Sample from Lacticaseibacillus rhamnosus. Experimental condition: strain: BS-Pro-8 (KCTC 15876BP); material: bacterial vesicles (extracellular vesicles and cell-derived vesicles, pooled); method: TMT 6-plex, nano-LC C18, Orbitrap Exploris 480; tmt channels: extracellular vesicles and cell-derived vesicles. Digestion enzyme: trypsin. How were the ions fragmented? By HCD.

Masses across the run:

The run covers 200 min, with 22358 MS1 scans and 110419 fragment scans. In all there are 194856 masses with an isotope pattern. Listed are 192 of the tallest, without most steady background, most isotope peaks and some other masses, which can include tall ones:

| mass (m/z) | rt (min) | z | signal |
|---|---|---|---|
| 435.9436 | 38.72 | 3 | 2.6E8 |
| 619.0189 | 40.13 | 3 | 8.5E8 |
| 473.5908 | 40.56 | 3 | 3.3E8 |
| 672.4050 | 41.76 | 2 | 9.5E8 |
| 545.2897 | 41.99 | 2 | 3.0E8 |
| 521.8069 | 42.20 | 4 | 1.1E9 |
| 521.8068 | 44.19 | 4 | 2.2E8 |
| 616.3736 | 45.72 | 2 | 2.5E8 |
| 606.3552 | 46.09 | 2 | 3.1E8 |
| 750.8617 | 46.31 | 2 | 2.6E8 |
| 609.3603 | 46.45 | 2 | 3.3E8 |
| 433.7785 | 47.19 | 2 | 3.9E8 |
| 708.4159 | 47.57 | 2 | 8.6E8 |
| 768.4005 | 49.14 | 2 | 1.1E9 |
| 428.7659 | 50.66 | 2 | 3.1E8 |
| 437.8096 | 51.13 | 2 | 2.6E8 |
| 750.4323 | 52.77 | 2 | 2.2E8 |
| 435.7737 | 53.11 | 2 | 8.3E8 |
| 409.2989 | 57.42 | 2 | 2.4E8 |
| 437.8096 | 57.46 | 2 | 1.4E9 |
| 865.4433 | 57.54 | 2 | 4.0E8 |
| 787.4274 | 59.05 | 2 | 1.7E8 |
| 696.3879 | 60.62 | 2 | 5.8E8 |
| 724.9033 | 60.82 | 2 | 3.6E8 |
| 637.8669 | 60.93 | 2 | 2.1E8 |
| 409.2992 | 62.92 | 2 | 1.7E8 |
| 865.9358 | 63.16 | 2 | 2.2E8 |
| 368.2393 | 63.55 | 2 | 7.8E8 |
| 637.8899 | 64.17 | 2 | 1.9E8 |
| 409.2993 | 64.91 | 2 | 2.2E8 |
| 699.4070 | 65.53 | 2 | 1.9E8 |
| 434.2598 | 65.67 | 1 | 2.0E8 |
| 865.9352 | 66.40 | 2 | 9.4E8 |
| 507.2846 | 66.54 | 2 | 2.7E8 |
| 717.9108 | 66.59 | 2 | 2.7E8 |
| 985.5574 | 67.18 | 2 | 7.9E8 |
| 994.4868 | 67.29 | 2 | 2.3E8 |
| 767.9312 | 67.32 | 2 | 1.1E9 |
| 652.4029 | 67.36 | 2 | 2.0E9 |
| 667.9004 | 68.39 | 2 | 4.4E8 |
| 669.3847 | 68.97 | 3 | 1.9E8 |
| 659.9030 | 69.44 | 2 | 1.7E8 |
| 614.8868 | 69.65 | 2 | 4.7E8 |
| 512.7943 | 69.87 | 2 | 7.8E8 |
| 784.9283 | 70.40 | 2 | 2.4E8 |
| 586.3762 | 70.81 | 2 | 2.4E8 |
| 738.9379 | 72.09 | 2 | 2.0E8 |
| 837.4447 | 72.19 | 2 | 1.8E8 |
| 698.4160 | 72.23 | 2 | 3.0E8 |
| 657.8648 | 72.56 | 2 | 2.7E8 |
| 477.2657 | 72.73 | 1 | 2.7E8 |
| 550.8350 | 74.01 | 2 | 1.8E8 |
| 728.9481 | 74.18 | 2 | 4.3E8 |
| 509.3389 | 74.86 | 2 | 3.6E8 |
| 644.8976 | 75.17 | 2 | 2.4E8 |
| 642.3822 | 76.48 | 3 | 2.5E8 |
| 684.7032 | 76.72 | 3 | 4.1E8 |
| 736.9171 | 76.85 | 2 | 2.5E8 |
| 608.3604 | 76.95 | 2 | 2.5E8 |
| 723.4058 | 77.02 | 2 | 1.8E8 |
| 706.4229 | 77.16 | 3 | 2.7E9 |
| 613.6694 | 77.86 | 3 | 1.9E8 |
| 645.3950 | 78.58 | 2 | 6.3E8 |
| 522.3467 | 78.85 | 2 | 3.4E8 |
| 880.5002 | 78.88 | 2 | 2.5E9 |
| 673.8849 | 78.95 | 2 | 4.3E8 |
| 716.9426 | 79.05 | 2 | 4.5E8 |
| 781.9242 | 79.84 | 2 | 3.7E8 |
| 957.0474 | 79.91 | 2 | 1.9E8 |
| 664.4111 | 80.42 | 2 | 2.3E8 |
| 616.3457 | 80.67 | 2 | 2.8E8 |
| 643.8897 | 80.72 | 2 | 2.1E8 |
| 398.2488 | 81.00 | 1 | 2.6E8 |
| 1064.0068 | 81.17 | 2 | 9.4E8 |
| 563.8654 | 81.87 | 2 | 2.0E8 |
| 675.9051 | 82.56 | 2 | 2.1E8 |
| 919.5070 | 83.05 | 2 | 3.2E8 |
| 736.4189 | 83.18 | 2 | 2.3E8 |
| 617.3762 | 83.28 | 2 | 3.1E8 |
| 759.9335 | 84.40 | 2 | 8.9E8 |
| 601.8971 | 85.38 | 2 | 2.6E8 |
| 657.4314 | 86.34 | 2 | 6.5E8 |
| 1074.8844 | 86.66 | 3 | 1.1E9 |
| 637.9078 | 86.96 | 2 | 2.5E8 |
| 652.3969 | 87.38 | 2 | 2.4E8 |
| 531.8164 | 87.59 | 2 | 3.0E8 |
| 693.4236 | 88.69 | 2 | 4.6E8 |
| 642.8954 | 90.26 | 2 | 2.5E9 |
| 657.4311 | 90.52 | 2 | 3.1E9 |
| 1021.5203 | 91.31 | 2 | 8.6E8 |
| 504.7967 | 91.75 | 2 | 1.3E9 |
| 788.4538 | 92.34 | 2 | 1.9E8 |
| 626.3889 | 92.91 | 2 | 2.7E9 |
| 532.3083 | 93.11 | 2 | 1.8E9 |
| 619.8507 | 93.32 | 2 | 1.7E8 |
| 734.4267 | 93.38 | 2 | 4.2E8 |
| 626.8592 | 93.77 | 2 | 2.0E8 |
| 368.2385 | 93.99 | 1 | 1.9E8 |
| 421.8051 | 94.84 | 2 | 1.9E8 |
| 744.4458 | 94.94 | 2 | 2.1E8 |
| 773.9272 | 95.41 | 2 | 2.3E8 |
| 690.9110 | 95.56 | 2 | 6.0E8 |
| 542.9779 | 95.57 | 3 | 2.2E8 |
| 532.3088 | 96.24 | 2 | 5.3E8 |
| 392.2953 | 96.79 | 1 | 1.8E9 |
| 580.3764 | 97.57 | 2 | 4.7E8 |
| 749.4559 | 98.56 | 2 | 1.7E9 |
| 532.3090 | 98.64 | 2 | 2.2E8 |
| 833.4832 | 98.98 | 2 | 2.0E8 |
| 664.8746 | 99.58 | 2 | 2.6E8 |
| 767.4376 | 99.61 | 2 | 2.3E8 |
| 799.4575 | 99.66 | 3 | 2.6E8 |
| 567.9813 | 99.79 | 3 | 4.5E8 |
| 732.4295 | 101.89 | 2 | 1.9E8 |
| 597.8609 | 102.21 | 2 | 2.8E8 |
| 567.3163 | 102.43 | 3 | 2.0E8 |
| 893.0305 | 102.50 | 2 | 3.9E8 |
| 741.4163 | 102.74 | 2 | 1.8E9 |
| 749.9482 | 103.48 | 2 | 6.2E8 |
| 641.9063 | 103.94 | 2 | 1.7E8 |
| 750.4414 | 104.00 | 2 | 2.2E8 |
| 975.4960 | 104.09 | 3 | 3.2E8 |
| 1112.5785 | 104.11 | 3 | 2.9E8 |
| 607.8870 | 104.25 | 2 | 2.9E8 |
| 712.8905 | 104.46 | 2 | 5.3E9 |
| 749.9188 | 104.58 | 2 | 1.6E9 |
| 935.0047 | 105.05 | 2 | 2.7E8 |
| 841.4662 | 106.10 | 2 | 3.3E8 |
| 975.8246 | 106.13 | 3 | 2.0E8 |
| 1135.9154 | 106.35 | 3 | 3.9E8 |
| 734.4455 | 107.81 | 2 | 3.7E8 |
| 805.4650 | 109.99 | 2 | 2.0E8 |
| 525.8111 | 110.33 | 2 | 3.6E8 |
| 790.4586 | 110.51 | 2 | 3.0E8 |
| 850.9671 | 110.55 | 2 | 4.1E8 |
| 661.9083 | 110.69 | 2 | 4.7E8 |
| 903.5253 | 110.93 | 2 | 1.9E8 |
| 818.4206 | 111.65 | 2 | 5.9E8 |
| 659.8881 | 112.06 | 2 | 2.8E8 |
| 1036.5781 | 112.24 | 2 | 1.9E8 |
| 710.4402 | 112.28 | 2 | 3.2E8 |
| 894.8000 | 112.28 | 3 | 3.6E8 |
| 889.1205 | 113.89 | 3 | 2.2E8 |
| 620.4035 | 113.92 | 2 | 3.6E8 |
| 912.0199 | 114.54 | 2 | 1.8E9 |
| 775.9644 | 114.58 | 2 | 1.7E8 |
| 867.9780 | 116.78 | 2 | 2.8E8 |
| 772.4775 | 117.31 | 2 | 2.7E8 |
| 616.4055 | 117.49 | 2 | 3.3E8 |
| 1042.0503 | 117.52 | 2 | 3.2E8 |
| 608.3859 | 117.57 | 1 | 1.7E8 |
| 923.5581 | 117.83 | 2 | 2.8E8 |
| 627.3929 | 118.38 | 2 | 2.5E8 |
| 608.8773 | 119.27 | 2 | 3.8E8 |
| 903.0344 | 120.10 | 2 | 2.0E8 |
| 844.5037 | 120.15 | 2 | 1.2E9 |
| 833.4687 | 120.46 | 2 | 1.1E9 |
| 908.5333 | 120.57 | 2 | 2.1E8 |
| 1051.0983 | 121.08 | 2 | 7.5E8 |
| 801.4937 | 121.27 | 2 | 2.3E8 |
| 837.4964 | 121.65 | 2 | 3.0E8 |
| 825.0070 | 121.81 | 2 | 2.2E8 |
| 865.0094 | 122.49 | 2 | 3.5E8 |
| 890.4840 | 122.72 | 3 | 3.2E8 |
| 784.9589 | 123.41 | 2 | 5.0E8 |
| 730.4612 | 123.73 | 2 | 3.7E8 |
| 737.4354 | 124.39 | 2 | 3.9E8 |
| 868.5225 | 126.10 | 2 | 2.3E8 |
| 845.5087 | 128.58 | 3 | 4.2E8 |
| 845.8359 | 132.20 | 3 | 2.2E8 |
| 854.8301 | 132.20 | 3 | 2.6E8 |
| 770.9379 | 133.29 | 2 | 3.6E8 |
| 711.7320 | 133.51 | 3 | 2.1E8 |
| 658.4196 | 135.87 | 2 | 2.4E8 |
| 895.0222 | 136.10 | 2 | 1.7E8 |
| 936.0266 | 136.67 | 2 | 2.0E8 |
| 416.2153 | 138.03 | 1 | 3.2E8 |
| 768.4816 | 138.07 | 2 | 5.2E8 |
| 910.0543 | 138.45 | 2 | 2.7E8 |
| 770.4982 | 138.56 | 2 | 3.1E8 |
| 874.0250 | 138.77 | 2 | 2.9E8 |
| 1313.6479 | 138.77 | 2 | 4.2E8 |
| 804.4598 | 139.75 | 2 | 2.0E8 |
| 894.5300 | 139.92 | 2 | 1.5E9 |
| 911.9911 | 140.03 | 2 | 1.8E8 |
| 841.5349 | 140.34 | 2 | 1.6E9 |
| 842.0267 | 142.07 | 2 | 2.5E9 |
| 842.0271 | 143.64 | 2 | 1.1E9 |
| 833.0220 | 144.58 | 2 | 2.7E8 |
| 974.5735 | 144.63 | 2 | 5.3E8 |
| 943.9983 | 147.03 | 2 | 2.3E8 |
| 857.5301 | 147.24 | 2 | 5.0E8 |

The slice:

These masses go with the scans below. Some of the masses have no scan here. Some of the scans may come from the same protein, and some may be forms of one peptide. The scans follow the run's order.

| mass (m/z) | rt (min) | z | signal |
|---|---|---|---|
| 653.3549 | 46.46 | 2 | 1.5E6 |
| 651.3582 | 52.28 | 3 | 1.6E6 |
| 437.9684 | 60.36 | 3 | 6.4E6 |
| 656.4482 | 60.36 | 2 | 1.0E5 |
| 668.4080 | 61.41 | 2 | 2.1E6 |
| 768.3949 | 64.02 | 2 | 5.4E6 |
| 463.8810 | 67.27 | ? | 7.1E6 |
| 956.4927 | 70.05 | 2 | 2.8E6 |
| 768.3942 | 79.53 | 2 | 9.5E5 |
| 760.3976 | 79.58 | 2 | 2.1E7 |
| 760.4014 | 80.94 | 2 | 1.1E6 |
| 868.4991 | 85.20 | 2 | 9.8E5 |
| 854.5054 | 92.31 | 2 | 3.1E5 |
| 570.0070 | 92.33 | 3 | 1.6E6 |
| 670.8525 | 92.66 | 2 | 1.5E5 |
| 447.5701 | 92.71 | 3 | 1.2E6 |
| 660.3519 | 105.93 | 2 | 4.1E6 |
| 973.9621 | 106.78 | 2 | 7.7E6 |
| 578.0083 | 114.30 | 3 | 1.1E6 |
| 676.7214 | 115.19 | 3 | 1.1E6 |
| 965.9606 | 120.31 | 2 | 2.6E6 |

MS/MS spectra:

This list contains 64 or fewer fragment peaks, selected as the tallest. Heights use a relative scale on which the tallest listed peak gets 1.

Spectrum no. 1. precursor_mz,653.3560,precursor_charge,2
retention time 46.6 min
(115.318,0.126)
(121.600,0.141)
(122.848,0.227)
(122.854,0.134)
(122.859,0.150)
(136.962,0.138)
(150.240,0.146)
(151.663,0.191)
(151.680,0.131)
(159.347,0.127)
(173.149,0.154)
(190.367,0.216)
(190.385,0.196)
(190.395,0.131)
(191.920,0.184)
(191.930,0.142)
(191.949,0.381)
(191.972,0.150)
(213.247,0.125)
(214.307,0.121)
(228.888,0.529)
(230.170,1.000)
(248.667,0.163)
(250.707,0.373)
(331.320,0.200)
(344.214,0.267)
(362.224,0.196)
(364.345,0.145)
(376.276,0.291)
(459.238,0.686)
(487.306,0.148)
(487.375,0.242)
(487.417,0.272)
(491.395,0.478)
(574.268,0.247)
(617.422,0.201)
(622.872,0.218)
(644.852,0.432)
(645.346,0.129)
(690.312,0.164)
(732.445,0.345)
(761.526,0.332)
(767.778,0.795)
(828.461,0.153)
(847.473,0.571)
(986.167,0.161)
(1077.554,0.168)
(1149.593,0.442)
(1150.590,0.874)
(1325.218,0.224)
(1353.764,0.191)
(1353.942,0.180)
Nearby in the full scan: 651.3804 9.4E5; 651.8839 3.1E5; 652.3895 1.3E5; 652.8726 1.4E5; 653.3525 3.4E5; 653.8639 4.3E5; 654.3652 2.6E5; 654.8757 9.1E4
Peaks accounted for: 376.276 y1, 617.422 y3, 732.445 y4, 847.473 y5, 344.214 b1, 459.238 b2, 574.268 b3, 487.306 y2-NH3, 230.170 tag ion
Best match: [TMT6plex]-NDDDIQK[TMT6plex]
Estimated probability: 98%

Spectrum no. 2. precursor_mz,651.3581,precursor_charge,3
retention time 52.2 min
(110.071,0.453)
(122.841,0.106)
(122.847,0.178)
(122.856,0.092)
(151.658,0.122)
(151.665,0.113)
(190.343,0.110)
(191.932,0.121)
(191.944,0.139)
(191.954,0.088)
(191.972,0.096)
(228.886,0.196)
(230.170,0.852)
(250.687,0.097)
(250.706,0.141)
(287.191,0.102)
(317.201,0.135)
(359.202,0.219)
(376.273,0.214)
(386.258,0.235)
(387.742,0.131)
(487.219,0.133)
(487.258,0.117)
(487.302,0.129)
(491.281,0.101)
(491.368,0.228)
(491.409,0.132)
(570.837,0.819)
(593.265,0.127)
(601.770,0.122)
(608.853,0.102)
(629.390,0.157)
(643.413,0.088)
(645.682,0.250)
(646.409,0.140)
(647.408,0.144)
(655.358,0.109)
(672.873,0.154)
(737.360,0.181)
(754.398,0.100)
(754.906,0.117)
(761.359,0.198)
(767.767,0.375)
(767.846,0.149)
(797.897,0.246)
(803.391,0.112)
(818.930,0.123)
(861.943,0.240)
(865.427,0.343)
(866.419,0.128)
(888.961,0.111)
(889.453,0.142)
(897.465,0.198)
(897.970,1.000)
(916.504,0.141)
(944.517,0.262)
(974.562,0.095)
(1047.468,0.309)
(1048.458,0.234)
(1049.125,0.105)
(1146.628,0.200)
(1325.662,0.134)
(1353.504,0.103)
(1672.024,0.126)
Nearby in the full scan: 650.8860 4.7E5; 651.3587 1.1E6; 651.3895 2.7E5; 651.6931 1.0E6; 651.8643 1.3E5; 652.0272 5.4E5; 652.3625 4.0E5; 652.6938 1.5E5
Peaks accounted for: 376.273 y1, 646.409 y3, 387.742 y4++, 974.562 y6, 672.873 y9++, 754.398 y10++, 317.201 b1, 737.360 b4, 865.427 b5, 629.390 y3-NH3, 645.682 p-NH3+++, 230.170 tag ion, 754.906 y10++ iso1
Best match: [TMT6plex]-SQYEQLAEQNRK[TMT6plex]
Estimated probability: 99%

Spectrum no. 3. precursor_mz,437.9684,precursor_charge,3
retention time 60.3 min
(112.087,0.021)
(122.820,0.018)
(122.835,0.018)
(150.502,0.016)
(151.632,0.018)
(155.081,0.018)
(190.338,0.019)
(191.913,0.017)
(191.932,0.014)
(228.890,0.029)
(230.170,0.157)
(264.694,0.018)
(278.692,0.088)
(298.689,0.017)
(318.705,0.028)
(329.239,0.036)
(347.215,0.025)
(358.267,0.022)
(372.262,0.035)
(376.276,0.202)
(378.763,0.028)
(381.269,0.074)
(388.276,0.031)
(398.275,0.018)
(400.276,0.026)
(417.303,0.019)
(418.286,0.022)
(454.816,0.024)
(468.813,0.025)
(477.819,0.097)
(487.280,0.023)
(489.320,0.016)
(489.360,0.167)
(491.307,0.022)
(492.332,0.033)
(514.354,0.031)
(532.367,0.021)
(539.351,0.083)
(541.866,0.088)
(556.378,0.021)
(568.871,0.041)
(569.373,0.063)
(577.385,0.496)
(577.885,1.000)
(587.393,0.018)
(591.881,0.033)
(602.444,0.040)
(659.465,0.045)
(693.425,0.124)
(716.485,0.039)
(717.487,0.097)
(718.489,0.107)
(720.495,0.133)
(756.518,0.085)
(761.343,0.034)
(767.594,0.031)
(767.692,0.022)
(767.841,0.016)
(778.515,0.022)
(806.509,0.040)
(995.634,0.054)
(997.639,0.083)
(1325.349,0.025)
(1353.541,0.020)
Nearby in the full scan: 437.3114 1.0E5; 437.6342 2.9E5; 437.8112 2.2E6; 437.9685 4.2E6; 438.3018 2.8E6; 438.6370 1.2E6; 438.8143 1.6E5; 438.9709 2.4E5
Peaks accounted for: 376.276 y1, 489.360 y2, 602.444 y3, 659.465 y4, 756.518 y5, 378.763 y5++, 492.332 y7++, 329.239 b1, 400.276 b2, 556.378 b3, 278.692 b3++, 468.813 b7++, 358.267 y1-H2O, 539.351 b3-NH3, 318.705 b4-NH3++, 693.425 b5-NH3, 347.215 b5-NH3++, 806.509 b6-NH3, 112.087 R-NH3 immonium, 230.170 tag ion
Best match: [TMT6plex]-VARPGLIK[TMT6plex]
Estimated probability: 99%

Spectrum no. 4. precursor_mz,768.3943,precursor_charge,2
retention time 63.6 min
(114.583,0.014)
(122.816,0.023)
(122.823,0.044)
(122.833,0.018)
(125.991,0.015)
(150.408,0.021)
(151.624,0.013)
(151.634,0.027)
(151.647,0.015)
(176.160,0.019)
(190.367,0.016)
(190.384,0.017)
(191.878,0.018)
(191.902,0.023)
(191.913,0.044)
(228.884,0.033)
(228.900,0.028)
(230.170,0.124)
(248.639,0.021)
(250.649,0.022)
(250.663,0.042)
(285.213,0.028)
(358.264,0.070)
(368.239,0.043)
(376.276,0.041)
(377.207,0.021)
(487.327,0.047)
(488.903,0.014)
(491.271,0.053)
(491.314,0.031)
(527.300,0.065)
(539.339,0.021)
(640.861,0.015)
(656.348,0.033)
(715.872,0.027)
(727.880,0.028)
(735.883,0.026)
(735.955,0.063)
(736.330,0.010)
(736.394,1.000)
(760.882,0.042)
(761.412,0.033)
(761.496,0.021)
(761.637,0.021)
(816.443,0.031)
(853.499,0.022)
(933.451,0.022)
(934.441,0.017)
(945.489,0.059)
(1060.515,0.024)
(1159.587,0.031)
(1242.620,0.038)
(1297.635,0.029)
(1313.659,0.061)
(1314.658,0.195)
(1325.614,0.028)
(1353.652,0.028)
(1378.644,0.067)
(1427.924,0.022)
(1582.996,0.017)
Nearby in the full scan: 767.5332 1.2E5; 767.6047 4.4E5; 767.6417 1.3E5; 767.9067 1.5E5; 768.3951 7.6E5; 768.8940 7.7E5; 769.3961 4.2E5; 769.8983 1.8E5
Peaks accounted for: 376.276 y1, 539.339 y2, 816.443 y4, 945.489 y5, 1060.515 y6, 1159.587 y7, 377.207 b1, 358.264 y1-H2O, 527.300 b3-CH4SO, 656.348 b4-CH4SO, 933.451 b6-CH4SO, 736.394 p-CH4SO++, 230.170 tag ion
Best match: [TMT6plex]-M[Oxidation]VDEYNYK[TMT6plex]
Estimated probability: 90%

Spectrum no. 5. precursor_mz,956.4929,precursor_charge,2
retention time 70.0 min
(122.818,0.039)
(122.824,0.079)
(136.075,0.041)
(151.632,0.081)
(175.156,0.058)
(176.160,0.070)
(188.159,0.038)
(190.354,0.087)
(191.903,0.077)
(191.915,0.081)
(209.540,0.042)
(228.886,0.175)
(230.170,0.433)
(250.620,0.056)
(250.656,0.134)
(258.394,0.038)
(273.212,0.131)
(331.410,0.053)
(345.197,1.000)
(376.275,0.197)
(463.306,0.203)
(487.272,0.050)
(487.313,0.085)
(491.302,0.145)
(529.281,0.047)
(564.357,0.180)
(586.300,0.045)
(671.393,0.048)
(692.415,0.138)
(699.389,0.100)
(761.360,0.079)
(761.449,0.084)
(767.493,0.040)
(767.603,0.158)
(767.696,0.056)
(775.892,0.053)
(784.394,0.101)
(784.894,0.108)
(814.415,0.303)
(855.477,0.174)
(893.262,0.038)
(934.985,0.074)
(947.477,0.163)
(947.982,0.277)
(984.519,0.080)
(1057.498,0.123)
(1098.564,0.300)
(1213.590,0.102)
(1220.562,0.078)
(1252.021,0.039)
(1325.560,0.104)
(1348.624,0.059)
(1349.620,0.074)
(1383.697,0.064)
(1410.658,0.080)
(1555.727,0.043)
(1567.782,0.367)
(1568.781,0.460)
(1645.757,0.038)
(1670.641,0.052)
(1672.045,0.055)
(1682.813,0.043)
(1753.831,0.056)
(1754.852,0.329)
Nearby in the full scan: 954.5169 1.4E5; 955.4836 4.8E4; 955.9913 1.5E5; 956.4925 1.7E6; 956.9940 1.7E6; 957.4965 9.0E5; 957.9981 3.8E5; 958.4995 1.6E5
Peaks accounted for: 376.275 y1, 463.306 y2, 564.357 y3, 692.415 y4, 855.477 y5, 984.519 y6, 1098.564 y7, 1213.590 y8, 1383.697 y10, 1567.782 y12, 784.394 y12++, 345.197 b1, 529.281 b3, 586.300 b4, 699.389 b5, 814.415 b6, 1057.498 b8, 1220.562 b9, 1348.624 b10, 671.393 a5, 947.477 p-H2O++, 947.982 p-NH3++, 136.075 Y immonium, 230.170 tag ion, 784.894 y12++ iso1, 1349.620 b10 iso1, 1568.781 y12 iso1
Best match: [TMT6plex]-DPSGLDNEYQTSK[TMT6plex]
Estimated probability: 99%

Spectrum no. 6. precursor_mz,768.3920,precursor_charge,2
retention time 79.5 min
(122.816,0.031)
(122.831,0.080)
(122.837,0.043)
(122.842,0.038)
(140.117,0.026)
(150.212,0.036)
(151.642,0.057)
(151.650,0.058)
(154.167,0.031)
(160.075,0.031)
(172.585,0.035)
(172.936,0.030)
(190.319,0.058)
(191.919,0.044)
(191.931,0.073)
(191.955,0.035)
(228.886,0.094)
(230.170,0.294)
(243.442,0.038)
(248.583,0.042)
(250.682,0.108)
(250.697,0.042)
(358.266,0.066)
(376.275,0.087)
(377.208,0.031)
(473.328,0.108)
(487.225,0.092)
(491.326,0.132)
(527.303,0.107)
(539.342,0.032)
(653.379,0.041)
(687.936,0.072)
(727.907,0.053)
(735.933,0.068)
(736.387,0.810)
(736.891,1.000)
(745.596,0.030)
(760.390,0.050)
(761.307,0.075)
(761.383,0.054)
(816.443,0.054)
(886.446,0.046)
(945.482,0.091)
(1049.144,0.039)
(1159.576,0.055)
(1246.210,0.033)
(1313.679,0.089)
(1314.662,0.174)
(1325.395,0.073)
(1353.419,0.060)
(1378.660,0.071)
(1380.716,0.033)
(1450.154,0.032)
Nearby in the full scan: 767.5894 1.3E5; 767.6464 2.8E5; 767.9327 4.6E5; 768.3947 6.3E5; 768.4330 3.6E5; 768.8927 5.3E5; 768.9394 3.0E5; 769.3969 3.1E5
The same precursor as scan 4, but 16 min later. Recurring here: scan 4's b1, y1, y2, y4, y5 and y7.
Peaks accounted for: 376.275 y1, 539.342 y2, 653.379 y3, 816.443 y4, 945.482 y5, 1159.576 y7, 377.208 b1, 358.266 y1-H2O, 527.303 b3-CH4SO, 230.170 tag ion
Best match: [TMT6plex]-M[Oxidation]VDEYNYK[TMT6plex]
Estimated probability: 90%

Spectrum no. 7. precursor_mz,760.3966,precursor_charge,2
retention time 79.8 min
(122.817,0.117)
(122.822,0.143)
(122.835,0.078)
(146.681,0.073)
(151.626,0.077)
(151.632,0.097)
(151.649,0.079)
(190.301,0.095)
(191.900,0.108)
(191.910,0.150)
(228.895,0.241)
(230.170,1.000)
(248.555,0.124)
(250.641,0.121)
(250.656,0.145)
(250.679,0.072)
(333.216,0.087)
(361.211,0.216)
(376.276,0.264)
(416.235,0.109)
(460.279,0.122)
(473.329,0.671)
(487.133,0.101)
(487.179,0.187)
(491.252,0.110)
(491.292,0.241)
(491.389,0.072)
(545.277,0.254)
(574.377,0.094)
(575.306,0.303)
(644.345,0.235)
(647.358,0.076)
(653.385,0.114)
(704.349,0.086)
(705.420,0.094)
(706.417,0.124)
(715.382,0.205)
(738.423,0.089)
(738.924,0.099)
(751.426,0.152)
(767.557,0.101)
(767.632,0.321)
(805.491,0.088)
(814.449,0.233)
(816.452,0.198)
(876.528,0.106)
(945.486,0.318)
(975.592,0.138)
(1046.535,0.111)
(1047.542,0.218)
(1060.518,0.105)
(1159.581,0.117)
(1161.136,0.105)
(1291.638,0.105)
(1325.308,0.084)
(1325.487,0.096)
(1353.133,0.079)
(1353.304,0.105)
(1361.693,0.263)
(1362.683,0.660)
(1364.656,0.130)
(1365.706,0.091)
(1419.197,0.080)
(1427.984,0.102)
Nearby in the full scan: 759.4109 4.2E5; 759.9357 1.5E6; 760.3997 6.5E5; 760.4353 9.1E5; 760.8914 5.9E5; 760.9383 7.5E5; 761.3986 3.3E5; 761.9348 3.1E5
Compared with scan 6, the neutral mass is about 15.99 Da lighter. The peaks in common include that scan's y1, y3, y4, y5 and y7. Moved by the same mass: scan 6's b1 to 361.211.
Peaks accounted for: 376.276 y1, 653.385 y3, 816.452 y4, 945.486 y5, 1060.518 y6, 1159.581 y7, 361.211 b1, 460.279 b2, 575.306 b3, 704.349 b4, 333.216 a1, 230.170 tag ion
Best match: [TMT6plex]-MVDEYNYK[TMT6plex]
Estimated probability: 99%

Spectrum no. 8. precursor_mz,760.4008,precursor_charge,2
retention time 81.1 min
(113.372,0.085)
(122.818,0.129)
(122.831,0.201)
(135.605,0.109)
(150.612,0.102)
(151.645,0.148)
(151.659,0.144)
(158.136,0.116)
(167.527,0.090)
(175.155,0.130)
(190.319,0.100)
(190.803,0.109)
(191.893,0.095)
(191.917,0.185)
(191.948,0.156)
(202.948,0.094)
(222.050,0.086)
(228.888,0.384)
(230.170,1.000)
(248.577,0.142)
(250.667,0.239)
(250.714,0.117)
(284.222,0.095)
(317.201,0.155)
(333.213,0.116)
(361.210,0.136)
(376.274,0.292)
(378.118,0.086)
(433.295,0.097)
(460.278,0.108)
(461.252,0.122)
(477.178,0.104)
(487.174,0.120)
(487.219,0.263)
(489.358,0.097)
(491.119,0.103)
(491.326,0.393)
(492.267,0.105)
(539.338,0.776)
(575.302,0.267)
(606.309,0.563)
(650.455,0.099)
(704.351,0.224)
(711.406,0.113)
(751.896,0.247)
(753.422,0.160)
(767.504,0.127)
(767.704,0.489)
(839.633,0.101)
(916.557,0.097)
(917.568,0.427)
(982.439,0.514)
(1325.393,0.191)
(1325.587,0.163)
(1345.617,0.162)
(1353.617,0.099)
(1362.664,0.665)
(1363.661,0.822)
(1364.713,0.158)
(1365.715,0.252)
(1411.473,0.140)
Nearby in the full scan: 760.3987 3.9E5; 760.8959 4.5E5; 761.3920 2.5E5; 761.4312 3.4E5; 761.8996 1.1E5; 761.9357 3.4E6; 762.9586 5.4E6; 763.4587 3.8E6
The same precursor as scan 7. Shared peaks include scan 7's b1, b2, b3, b4 and y1.
Peaks accounted for: 376.274 y1, 539.338 y2, 361.210 b1, 460.278 b2, 575.302 b3, 704.351 b4, 333.213 a1, 230.170 tag ion
Best match: [TMT6plex]-MVDEYNYK[TMT6plex]
Estimated probability: 98%

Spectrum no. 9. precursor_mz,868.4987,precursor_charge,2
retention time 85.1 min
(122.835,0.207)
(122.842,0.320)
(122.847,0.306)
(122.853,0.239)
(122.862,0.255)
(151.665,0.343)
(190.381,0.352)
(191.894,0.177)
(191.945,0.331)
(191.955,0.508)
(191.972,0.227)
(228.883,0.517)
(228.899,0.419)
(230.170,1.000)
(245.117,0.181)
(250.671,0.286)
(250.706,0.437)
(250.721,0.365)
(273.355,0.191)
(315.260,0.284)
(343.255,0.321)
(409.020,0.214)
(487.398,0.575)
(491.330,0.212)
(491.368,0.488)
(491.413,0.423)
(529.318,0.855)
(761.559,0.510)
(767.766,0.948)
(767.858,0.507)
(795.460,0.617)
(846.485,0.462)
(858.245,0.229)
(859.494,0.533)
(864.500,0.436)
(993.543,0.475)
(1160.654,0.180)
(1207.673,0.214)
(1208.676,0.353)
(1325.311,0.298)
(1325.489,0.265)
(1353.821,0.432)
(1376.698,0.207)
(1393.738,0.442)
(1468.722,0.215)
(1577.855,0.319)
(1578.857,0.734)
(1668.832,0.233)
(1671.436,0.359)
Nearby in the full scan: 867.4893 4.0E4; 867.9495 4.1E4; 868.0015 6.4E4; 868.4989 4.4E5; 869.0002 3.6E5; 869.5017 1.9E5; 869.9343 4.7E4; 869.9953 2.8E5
Peaks accounted for: 864.500 y6, 993.543 y7, 1207.673 y9, 1393.738 y11, 343.255 b1, 529.318 b3, 795.460 b11++, 846.485 y6-H2O, 315.260 a1, 859.494 p-H2O++, 230.170 tag ion
Best match: [TMT6plex]-LADTIETSTAK[TMT6plex]Q
Estimated probability: 65%
Alternative assignments: anything else, probability 35%

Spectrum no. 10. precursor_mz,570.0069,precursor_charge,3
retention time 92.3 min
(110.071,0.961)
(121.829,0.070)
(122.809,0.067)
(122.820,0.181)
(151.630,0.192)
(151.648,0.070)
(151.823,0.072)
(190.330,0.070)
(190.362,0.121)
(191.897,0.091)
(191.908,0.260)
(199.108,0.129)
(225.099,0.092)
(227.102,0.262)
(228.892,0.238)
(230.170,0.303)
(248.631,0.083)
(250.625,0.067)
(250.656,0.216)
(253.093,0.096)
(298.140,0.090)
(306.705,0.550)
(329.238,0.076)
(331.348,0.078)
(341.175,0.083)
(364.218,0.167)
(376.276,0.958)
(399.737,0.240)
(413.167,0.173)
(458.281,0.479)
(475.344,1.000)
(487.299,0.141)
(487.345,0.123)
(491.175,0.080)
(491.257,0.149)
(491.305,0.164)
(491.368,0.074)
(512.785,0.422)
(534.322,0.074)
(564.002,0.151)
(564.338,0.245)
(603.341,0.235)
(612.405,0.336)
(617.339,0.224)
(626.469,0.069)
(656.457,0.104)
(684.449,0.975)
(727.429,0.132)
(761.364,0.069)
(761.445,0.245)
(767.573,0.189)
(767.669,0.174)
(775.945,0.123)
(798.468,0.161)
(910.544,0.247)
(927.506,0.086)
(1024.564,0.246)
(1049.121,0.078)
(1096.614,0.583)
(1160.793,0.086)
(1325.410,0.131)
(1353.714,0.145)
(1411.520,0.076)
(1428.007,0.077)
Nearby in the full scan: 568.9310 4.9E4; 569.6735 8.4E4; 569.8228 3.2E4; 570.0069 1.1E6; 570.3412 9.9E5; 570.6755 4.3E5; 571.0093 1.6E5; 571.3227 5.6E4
Peaks accounted for: 376.276 y1, 475.344 y2, 612.405 y3, 306.705 y3++, 727.429 y4, 364.218 y4++, 798.468 y5, 399.737 y5++, 927.506 y6, 1024.564 y7, 512.785 y7++, 329.238 b1, 458.281 b2, 684.449 b4, 910.544 b6, 1096.614 b8, 617.339 b9++, 656.457 a4, 564.002 p-H2O+++, 199.108 internal PE-CO, 225.099 internal DH-CO, 227.102 internal PE, 253.093 internal DH, 298.140 internal PEA, 413.167 internal PEAD, 110.071 H immonium, 230.170 tag ion, 564.338 p-H2O+++ iso1
Best match: [TMT6plex]-VEILPEADHVK[TMT6plex]
Estimated probability: 99%

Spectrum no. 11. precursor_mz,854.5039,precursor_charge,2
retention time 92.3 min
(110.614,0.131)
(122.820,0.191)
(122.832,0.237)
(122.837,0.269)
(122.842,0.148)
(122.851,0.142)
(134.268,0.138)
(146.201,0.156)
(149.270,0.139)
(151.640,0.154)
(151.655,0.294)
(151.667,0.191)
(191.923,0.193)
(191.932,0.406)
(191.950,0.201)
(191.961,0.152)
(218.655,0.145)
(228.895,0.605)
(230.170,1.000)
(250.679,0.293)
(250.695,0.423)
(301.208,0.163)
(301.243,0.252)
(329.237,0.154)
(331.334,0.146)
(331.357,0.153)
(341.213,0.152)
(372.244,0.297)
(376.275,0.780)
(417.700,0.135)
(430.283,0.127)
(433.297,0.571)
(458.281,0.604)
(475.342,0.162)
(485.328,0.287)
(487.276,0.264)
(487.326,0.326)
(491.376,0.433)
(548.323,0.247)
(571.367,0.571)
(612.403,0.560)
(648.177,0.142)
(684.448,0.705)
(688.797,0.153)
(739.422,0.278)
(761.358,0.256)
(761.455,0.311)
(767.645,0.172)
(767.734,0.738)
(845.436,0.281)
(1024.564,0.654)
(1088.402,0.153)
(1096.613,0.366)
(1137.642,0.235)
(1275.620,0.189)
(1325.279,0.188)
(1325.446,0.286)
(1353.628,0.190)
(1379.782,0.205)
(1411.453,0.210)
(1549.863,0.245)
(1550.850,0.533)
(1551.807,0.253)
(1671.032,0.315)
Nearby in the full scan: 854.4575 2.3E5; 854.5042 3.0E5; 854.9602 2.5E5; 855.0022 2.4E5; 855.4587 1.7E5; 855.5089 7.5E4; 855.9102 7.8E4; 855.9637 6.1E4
Same neutral mass as scan 10, in a different charge state and at about the same time. The peaks in common include scan 10's b1, b2, b4, b8, y1, y2, y3 and y7.
Peaks accounted for: 376.275 y1, 475.342 y2, 612.403 y3, 1024.564 y7, 1137.642 y8, 1379.782 y10, 329.237 b1, 458.281 b2, 571.367 b3, 684.448 b4, 1096.613 b8, 301.243 a1, 430.283 a2, 230.170 tag ion
Best match: [TMT6plex]-VEILPEADHVK[TMT6plex]
Estimated probability: 99%

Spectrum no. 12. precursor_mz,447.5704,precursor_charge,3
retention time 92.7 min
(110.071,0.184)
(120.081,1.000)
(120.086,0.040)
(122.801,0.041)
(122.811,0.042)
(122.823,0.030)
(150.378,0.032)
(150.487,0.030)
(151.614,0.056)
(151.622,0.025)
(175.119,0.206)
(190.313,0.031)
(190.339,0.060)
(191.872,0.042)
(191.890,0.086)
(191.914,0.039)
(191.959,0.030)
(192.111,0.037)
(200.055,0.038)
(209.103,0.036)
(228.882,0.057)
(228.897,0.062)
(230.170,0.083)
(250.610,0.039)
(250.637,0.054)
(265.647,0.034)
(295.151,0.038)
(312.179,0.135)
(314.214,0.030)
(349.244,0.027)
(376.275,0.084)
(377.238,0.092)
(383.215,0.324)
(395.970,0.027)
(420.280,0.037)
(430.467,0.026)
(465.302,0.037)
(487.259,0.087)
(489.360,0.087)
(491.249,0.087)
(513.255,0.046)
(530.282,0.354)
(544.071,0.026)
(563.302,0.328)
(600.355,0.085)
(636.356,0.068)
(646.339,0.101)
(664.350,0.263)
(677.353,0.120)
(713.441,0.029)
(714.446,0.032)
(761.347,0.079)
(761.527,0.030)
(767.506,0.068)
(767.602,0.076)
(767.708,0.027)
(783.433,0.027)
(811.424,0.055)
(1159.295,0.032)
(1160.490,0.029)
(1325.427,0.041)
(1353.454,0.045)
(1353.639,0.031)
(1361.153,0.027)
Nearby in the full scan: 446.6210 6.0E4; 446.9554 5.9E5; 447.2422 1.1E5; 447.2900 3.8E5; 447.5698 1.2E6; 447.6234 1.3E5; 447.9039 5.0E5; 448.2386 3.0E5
Peaks accounted for: 175.119 y1, 312.179 y2, 383.215 y3, 192.111 y3++, 530.282 y4, 265.647 y4++, 677.353 y5, 377.238 b1, 563.302 b3, 664.350 b4, 811.424 b5, 295.151 y2-NH3, 513.255 y4-NH3, 646.339 b4-H2O, 349.244 a1, 420.280 a2, 636.356 a4, 209.103 internal AH, 110.071 H immonium, 120.081 F immonium, 230.170 tag ion
Best match: [TMT6plex]-FAN[Deamidated]TFFAHR
Estimated probability: 98%

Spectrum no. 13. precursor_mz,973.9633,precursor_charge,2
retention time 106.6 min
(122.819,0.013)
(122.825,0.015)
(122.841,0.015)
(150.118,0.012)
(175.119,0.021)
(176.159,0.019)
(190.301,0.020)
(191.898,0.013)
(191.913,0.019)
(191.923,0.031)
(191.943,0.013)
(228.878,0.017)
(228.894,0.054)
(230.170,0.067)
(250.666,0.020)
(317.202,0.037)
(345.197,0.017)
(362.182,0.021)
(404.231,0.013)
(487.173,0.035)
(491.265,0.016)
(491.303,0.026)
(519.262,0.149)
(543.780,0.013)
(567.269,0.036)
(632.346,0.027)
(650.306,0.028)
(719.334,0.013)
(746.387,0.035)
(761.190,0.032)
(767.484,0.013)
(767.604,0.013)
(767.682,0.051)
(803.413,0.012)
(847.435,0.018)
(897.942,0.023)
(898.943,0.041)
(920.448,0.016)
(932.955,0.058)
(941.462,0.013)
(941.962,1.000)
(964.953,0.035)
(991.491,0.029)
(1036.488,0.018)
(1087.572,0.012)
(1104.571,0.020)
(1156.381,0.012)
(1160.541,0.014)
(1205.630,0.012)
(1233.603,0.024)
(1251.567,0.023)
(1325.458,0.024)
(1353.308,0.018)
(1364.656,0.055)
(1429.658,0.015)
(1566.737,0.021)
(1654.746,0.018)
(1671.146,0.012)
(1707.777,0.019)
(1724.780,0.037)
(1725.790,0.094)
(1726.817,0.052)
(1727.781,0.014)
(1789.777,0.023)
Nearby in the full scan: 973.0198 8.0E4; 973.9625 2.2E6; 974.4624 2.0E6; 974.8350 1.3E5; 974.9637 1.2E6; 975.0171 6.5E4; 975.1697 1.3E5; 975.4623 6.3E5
Peaks accounted for: 175.119 y1, 567.269 y5, 317.202 b1, 404.231 b2, 519.262 b3, 632.346 b4, 746.387 b5, 847.435 b6, 991.491 b8, 1104.571 b9, 1233.603 b10, 362.182 y3-NH3, 650.306 y6-CH4SO, 1036.488 y10-CH4SO, 1364.656 y13-CH4SO, 491.265 a3, 941.962 p-CH4SO++, 964.953 p-H2O++, 230.170 tag ion
Best match: [TMT6plex]-SSDINTGSLEM[Oxidation]GMFGR
Estimated probability: 85%
Alternative assignments: [TMT6plex]-SSDINTGSLEMGM[Oxidation]FGR, probability 10%

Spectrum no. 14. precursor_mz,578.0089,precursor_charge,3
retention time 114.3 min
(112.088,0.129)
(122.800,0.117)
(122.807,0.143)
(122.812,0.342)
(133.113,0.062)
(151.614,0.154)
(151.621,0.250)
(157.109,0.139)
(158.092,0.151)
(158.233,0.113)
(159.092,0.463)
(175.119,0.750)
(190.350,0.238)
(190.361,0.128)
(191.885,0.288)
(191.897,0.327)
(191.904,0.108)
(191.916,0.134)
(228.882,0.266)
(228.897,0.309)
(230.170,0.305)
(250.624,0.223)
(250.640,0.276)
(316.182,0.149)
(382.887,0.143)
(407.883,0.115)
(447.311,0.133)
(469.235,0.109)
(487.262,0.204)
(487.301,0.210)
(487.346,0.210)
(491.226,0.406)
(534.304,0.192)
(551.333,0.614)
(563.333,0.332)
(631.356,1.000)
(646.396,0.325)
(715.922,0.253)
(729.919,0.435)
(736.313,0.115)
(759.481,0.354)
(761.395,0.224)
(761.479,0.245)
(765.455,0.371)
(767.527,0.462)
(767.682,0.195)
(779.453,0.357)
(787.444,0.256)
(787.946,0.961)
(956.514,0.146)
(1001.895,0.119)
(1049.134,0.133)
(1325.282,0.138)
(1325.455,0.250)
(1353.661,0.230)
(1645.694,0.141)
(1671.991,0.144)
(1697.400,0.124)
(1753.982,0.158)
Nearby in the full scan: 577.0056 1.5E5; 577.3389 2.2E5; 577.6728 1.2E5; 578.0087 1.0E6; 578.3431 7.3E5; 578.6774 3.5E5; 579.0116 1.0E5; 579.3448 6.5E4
Peaks accounted for: 175.119 y1, 534.304 y4, 631.356 y5, 316.182 y5++, 646.396 b4, 759.481 b5, 551.333 b7++, 729.919 b10++, 779.453 b11++, 157.109 y1-H2O, 158.092 y1-NH3, 956.514 y7-NH3, 112.088 R-NH3 immonium, 159.092 W immonium, 230.170 tag ion
Best match: [TMT6plex]-TLTTLWRPPYVR
Estimated probability: 99%

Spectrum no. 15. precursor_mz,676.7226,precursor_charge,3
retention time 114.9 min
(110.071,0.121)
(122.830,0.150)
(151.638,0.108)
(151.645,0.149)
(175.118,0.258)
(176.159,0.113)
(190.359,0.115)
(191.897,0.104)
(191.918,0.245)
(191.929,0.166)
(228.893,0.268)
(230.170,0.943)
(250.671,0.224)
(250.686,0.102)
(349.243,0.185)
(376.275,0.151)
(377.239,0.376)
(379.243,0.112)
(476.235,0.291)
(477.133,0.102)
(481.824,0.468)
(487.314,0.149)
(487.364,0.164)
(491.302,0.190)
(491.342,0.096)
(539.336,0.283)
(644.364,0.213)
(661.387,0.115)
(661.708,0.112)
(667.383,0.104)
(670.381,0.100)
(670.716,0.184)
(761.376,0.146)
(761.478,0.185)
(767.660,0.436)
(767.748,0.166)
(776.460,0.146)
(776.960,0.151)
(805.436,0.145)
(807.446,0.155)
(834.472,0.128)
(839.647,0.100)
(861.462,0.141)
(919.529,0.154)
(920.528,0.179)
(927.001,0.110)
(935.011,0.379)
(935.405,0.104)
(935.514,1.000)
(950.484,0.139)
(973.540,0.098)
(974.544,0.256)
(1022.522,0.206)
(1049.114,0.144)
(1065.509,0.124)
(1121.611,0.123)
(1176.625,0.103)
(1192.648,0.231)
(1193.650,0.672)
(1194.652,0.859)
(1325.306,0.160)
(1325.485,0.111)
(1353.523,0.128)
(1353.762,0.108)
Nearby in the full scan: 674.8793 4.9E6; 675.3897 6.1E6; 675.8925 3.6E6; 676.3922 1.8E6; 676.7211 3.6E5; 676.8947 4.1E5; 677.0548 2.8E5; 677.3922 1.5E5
Peaks accounted for: 376.275 y1, 481.824 y4++, 539.336 y5++, 670.381 y7++, 776.460 y9++, 476.235 b2, 950.484 b6, 1065.509 b7, 670.716 p-NH3+++, 230.170 tag ion, 776.960 y9++ iso1
Best match: [TMT6plex]-MDLVFDDQTK[TMT6plex]K[TMT6plex] isolated at M+1
Estimated probability: 55%
Alternative assignments: anything else, probability 45%

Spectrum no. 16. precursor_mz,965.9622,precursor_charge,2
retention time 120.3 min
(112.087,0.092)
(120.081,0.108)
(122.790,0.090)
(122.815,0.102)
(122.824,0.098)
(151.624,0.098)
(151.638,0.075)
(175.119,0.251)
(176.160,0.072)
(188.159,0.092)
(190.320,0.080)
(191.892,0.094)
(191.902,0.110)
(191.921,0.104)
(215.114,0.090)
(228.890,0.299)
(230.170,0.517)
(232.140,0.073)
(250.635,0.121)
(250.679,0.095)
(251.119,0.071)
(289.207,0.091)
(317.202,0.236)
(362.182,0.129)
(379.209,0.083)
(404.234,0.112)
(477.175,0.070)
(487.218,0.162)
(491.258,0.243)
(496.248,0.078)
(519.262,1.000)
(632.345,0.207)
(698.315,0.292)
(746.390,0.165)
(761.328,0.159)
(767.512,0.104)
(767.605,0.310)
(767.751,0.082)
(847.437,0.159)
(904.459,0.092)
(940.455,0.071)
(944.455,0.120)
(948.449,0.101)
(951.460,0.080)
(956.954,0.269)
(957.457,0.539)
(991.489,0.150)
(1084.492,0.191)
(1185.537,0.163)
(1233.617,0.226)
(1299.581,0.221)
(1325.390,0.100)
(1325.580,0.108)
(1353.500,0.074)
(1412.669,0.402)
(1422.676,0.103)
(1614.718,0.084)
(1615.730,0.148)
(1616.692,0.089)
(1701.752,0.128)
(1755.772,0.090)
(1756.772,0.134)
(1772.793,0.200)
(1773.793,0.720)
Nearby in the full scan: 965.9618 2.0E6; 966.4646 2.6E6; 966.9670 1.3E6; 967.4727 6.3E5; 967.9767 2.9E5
Against scan 13, the neutral mass is about 16.00 Da lighter. Recurring here: scan 13's b2, b3, b4, b5, b6, b8, b10 and y1.
Peaks accounted for: 175.119 y1, 232.140 y2, 379.209 y3, 698.315 y6, 1084.492 y10, 1185.537 y11, 1299.581 y12, 1412.669 y13, 1614.718 y15, 317.202 b1, 404.234 b2, 519.262 b3, 632.345 b4, 746.390 b5, 847.437 b6, 904.459 b7, 991.489 b8, 1233.617 b10, 215.114 y2-NH3, 362.182 y3-NH3, 289.207 a1, 956.954 p-H2O++, 957.457 p-NH3++, 112.087 R-NH3 immonium, 120.081 F immonium, 230.170 tag ion, 1615.730 y15 iso1
Best match: [TMT6plex]-SSDINTGSLEMGMFGR
Estimated probability: 99%

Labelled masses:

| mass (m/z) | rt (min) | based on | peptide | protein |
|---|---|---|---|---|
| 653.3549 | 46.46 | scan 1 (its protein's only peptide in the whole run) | [TMT6plex]-NDDDIQK[TMT6plex] | Tetratricopeptide repeat protein (A0AB74IFX5) (rests on one peptide) |
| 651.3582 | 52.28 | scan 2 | [TMT6plex]-SQYEQLAEQNRK[TMT6plex] | KRT10 of Homo sapiens (or a close relative), a contaminant |
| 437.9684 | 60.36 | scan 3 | [TMT6plex]-VARPGLIK[TMT6plex] | MFS transporter (A0AAP8LUT3) |
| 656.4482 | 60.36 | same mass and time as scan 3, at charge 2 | [TMT6plex]-VARPGLIK[TMT6plex] | MFS transporter (A0AAP8LUT3) |
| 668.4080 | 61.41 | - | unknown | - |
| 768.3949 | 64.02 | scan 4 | [TMT6plex]-M[Oxidation]VDEYNYK[TMT6plex] | PTS fructose transporter subunit IIC (A0AAP8LV73) |
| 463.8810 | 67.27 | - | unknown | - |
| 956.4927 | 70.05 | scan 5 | [TMT6plex]-DPSGLDNEYQTSK[TMT6plex] | Uncharacterized protein (A0A171J948) |
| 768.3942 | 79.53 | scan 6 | [TMT6plex]-M[Oxidation]VDEYNYK[TMT6plex] | PTS fructose transporter subunit IIC (A0AAP8LV73) |
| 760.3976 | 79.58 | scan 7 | [TMT6plex]-MVDEYNYK[TMT6plex] | PTS fructose transporter subunit IIC (A0AAP8LV73) |
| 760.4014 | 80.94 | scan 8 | [TMT6plex]-MVDEYNYK[TMT6plex] | PTS fructose transporter subunit IIC (A0AAP8LV73) |
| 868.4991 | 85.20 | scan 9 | [TMT6plex]-LADTIETSTAK[TMT6plex]Q (uncertain) | MFS transporter (A0AAP8LUT3), if the peptide is right |
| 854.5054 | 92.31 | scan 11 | [TMT6plex]-VEILPEADHVK[TMT6plex] | Uncharacterized protein (A0A171J948) |
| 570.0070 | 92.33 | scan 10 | [TMT6plex]-VEILPEADHVK[TMT6plex] | Uncharacterized protein (A0A171J948) |
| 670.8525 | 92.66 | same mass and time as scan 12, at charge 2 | [TMT6plex]-FAN[Deamidated]TFFAHR | PTS fructose transporter subunit IIC (A0AAP8LV73) |
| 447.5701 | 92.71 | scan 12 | [TMT6plex]-FAN[Deamidated]TFFAHR | PTS fructose transporter subunit IIC (A0AAP8LV73) |
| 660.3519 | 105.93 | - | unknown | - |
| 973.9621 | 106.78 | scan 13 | [TMT6plex]-SSDINTGSLEM[Oxidation]GMFGR (site uncertain) | Uncharacterized protein (A0A171J948) |
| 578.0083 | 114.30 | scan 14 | [TMT6plex]-TLTTLWRPPYVR | MFS transporter (A0AAP8LUT3) |
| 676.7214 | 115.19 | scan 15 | [TMT6plex]-MDLVFDDQTK[TMT6plex]K[TMT6plex] isolated at M+1 (uncertain) | Uncharacterized protein (A0A171J948), if the peptide is right |
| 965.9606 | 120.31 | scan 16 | [TMT6plex]-SSDINTGSLEMGMFGR | Uncharacterized protein (A0A171J948) |

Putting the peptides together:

- Scans 3 and 14: 2 peptides of MFS transporter (CYJ91_13775, A0AAP8LUT3). These scans cover residues 193-212 of its 407 residues. Scan 9 may belong here too.
- Scans 4, 6, 7, 8 and 12: 2 peptides of PTS fructose transporter subunit IIC (CYJ91_11235, A0AAP8LV73). These scans cover residues 115-123 and 127-134 of its 304 residues.
- Scans 5, 10, 11, 13 and 16: 3 peptides of Uncharacterized protein (BWR10_06665, A0A171J948). These scans cover residues 57-83 and 115-127 of its 151 residues. Scan 15 may belong here too.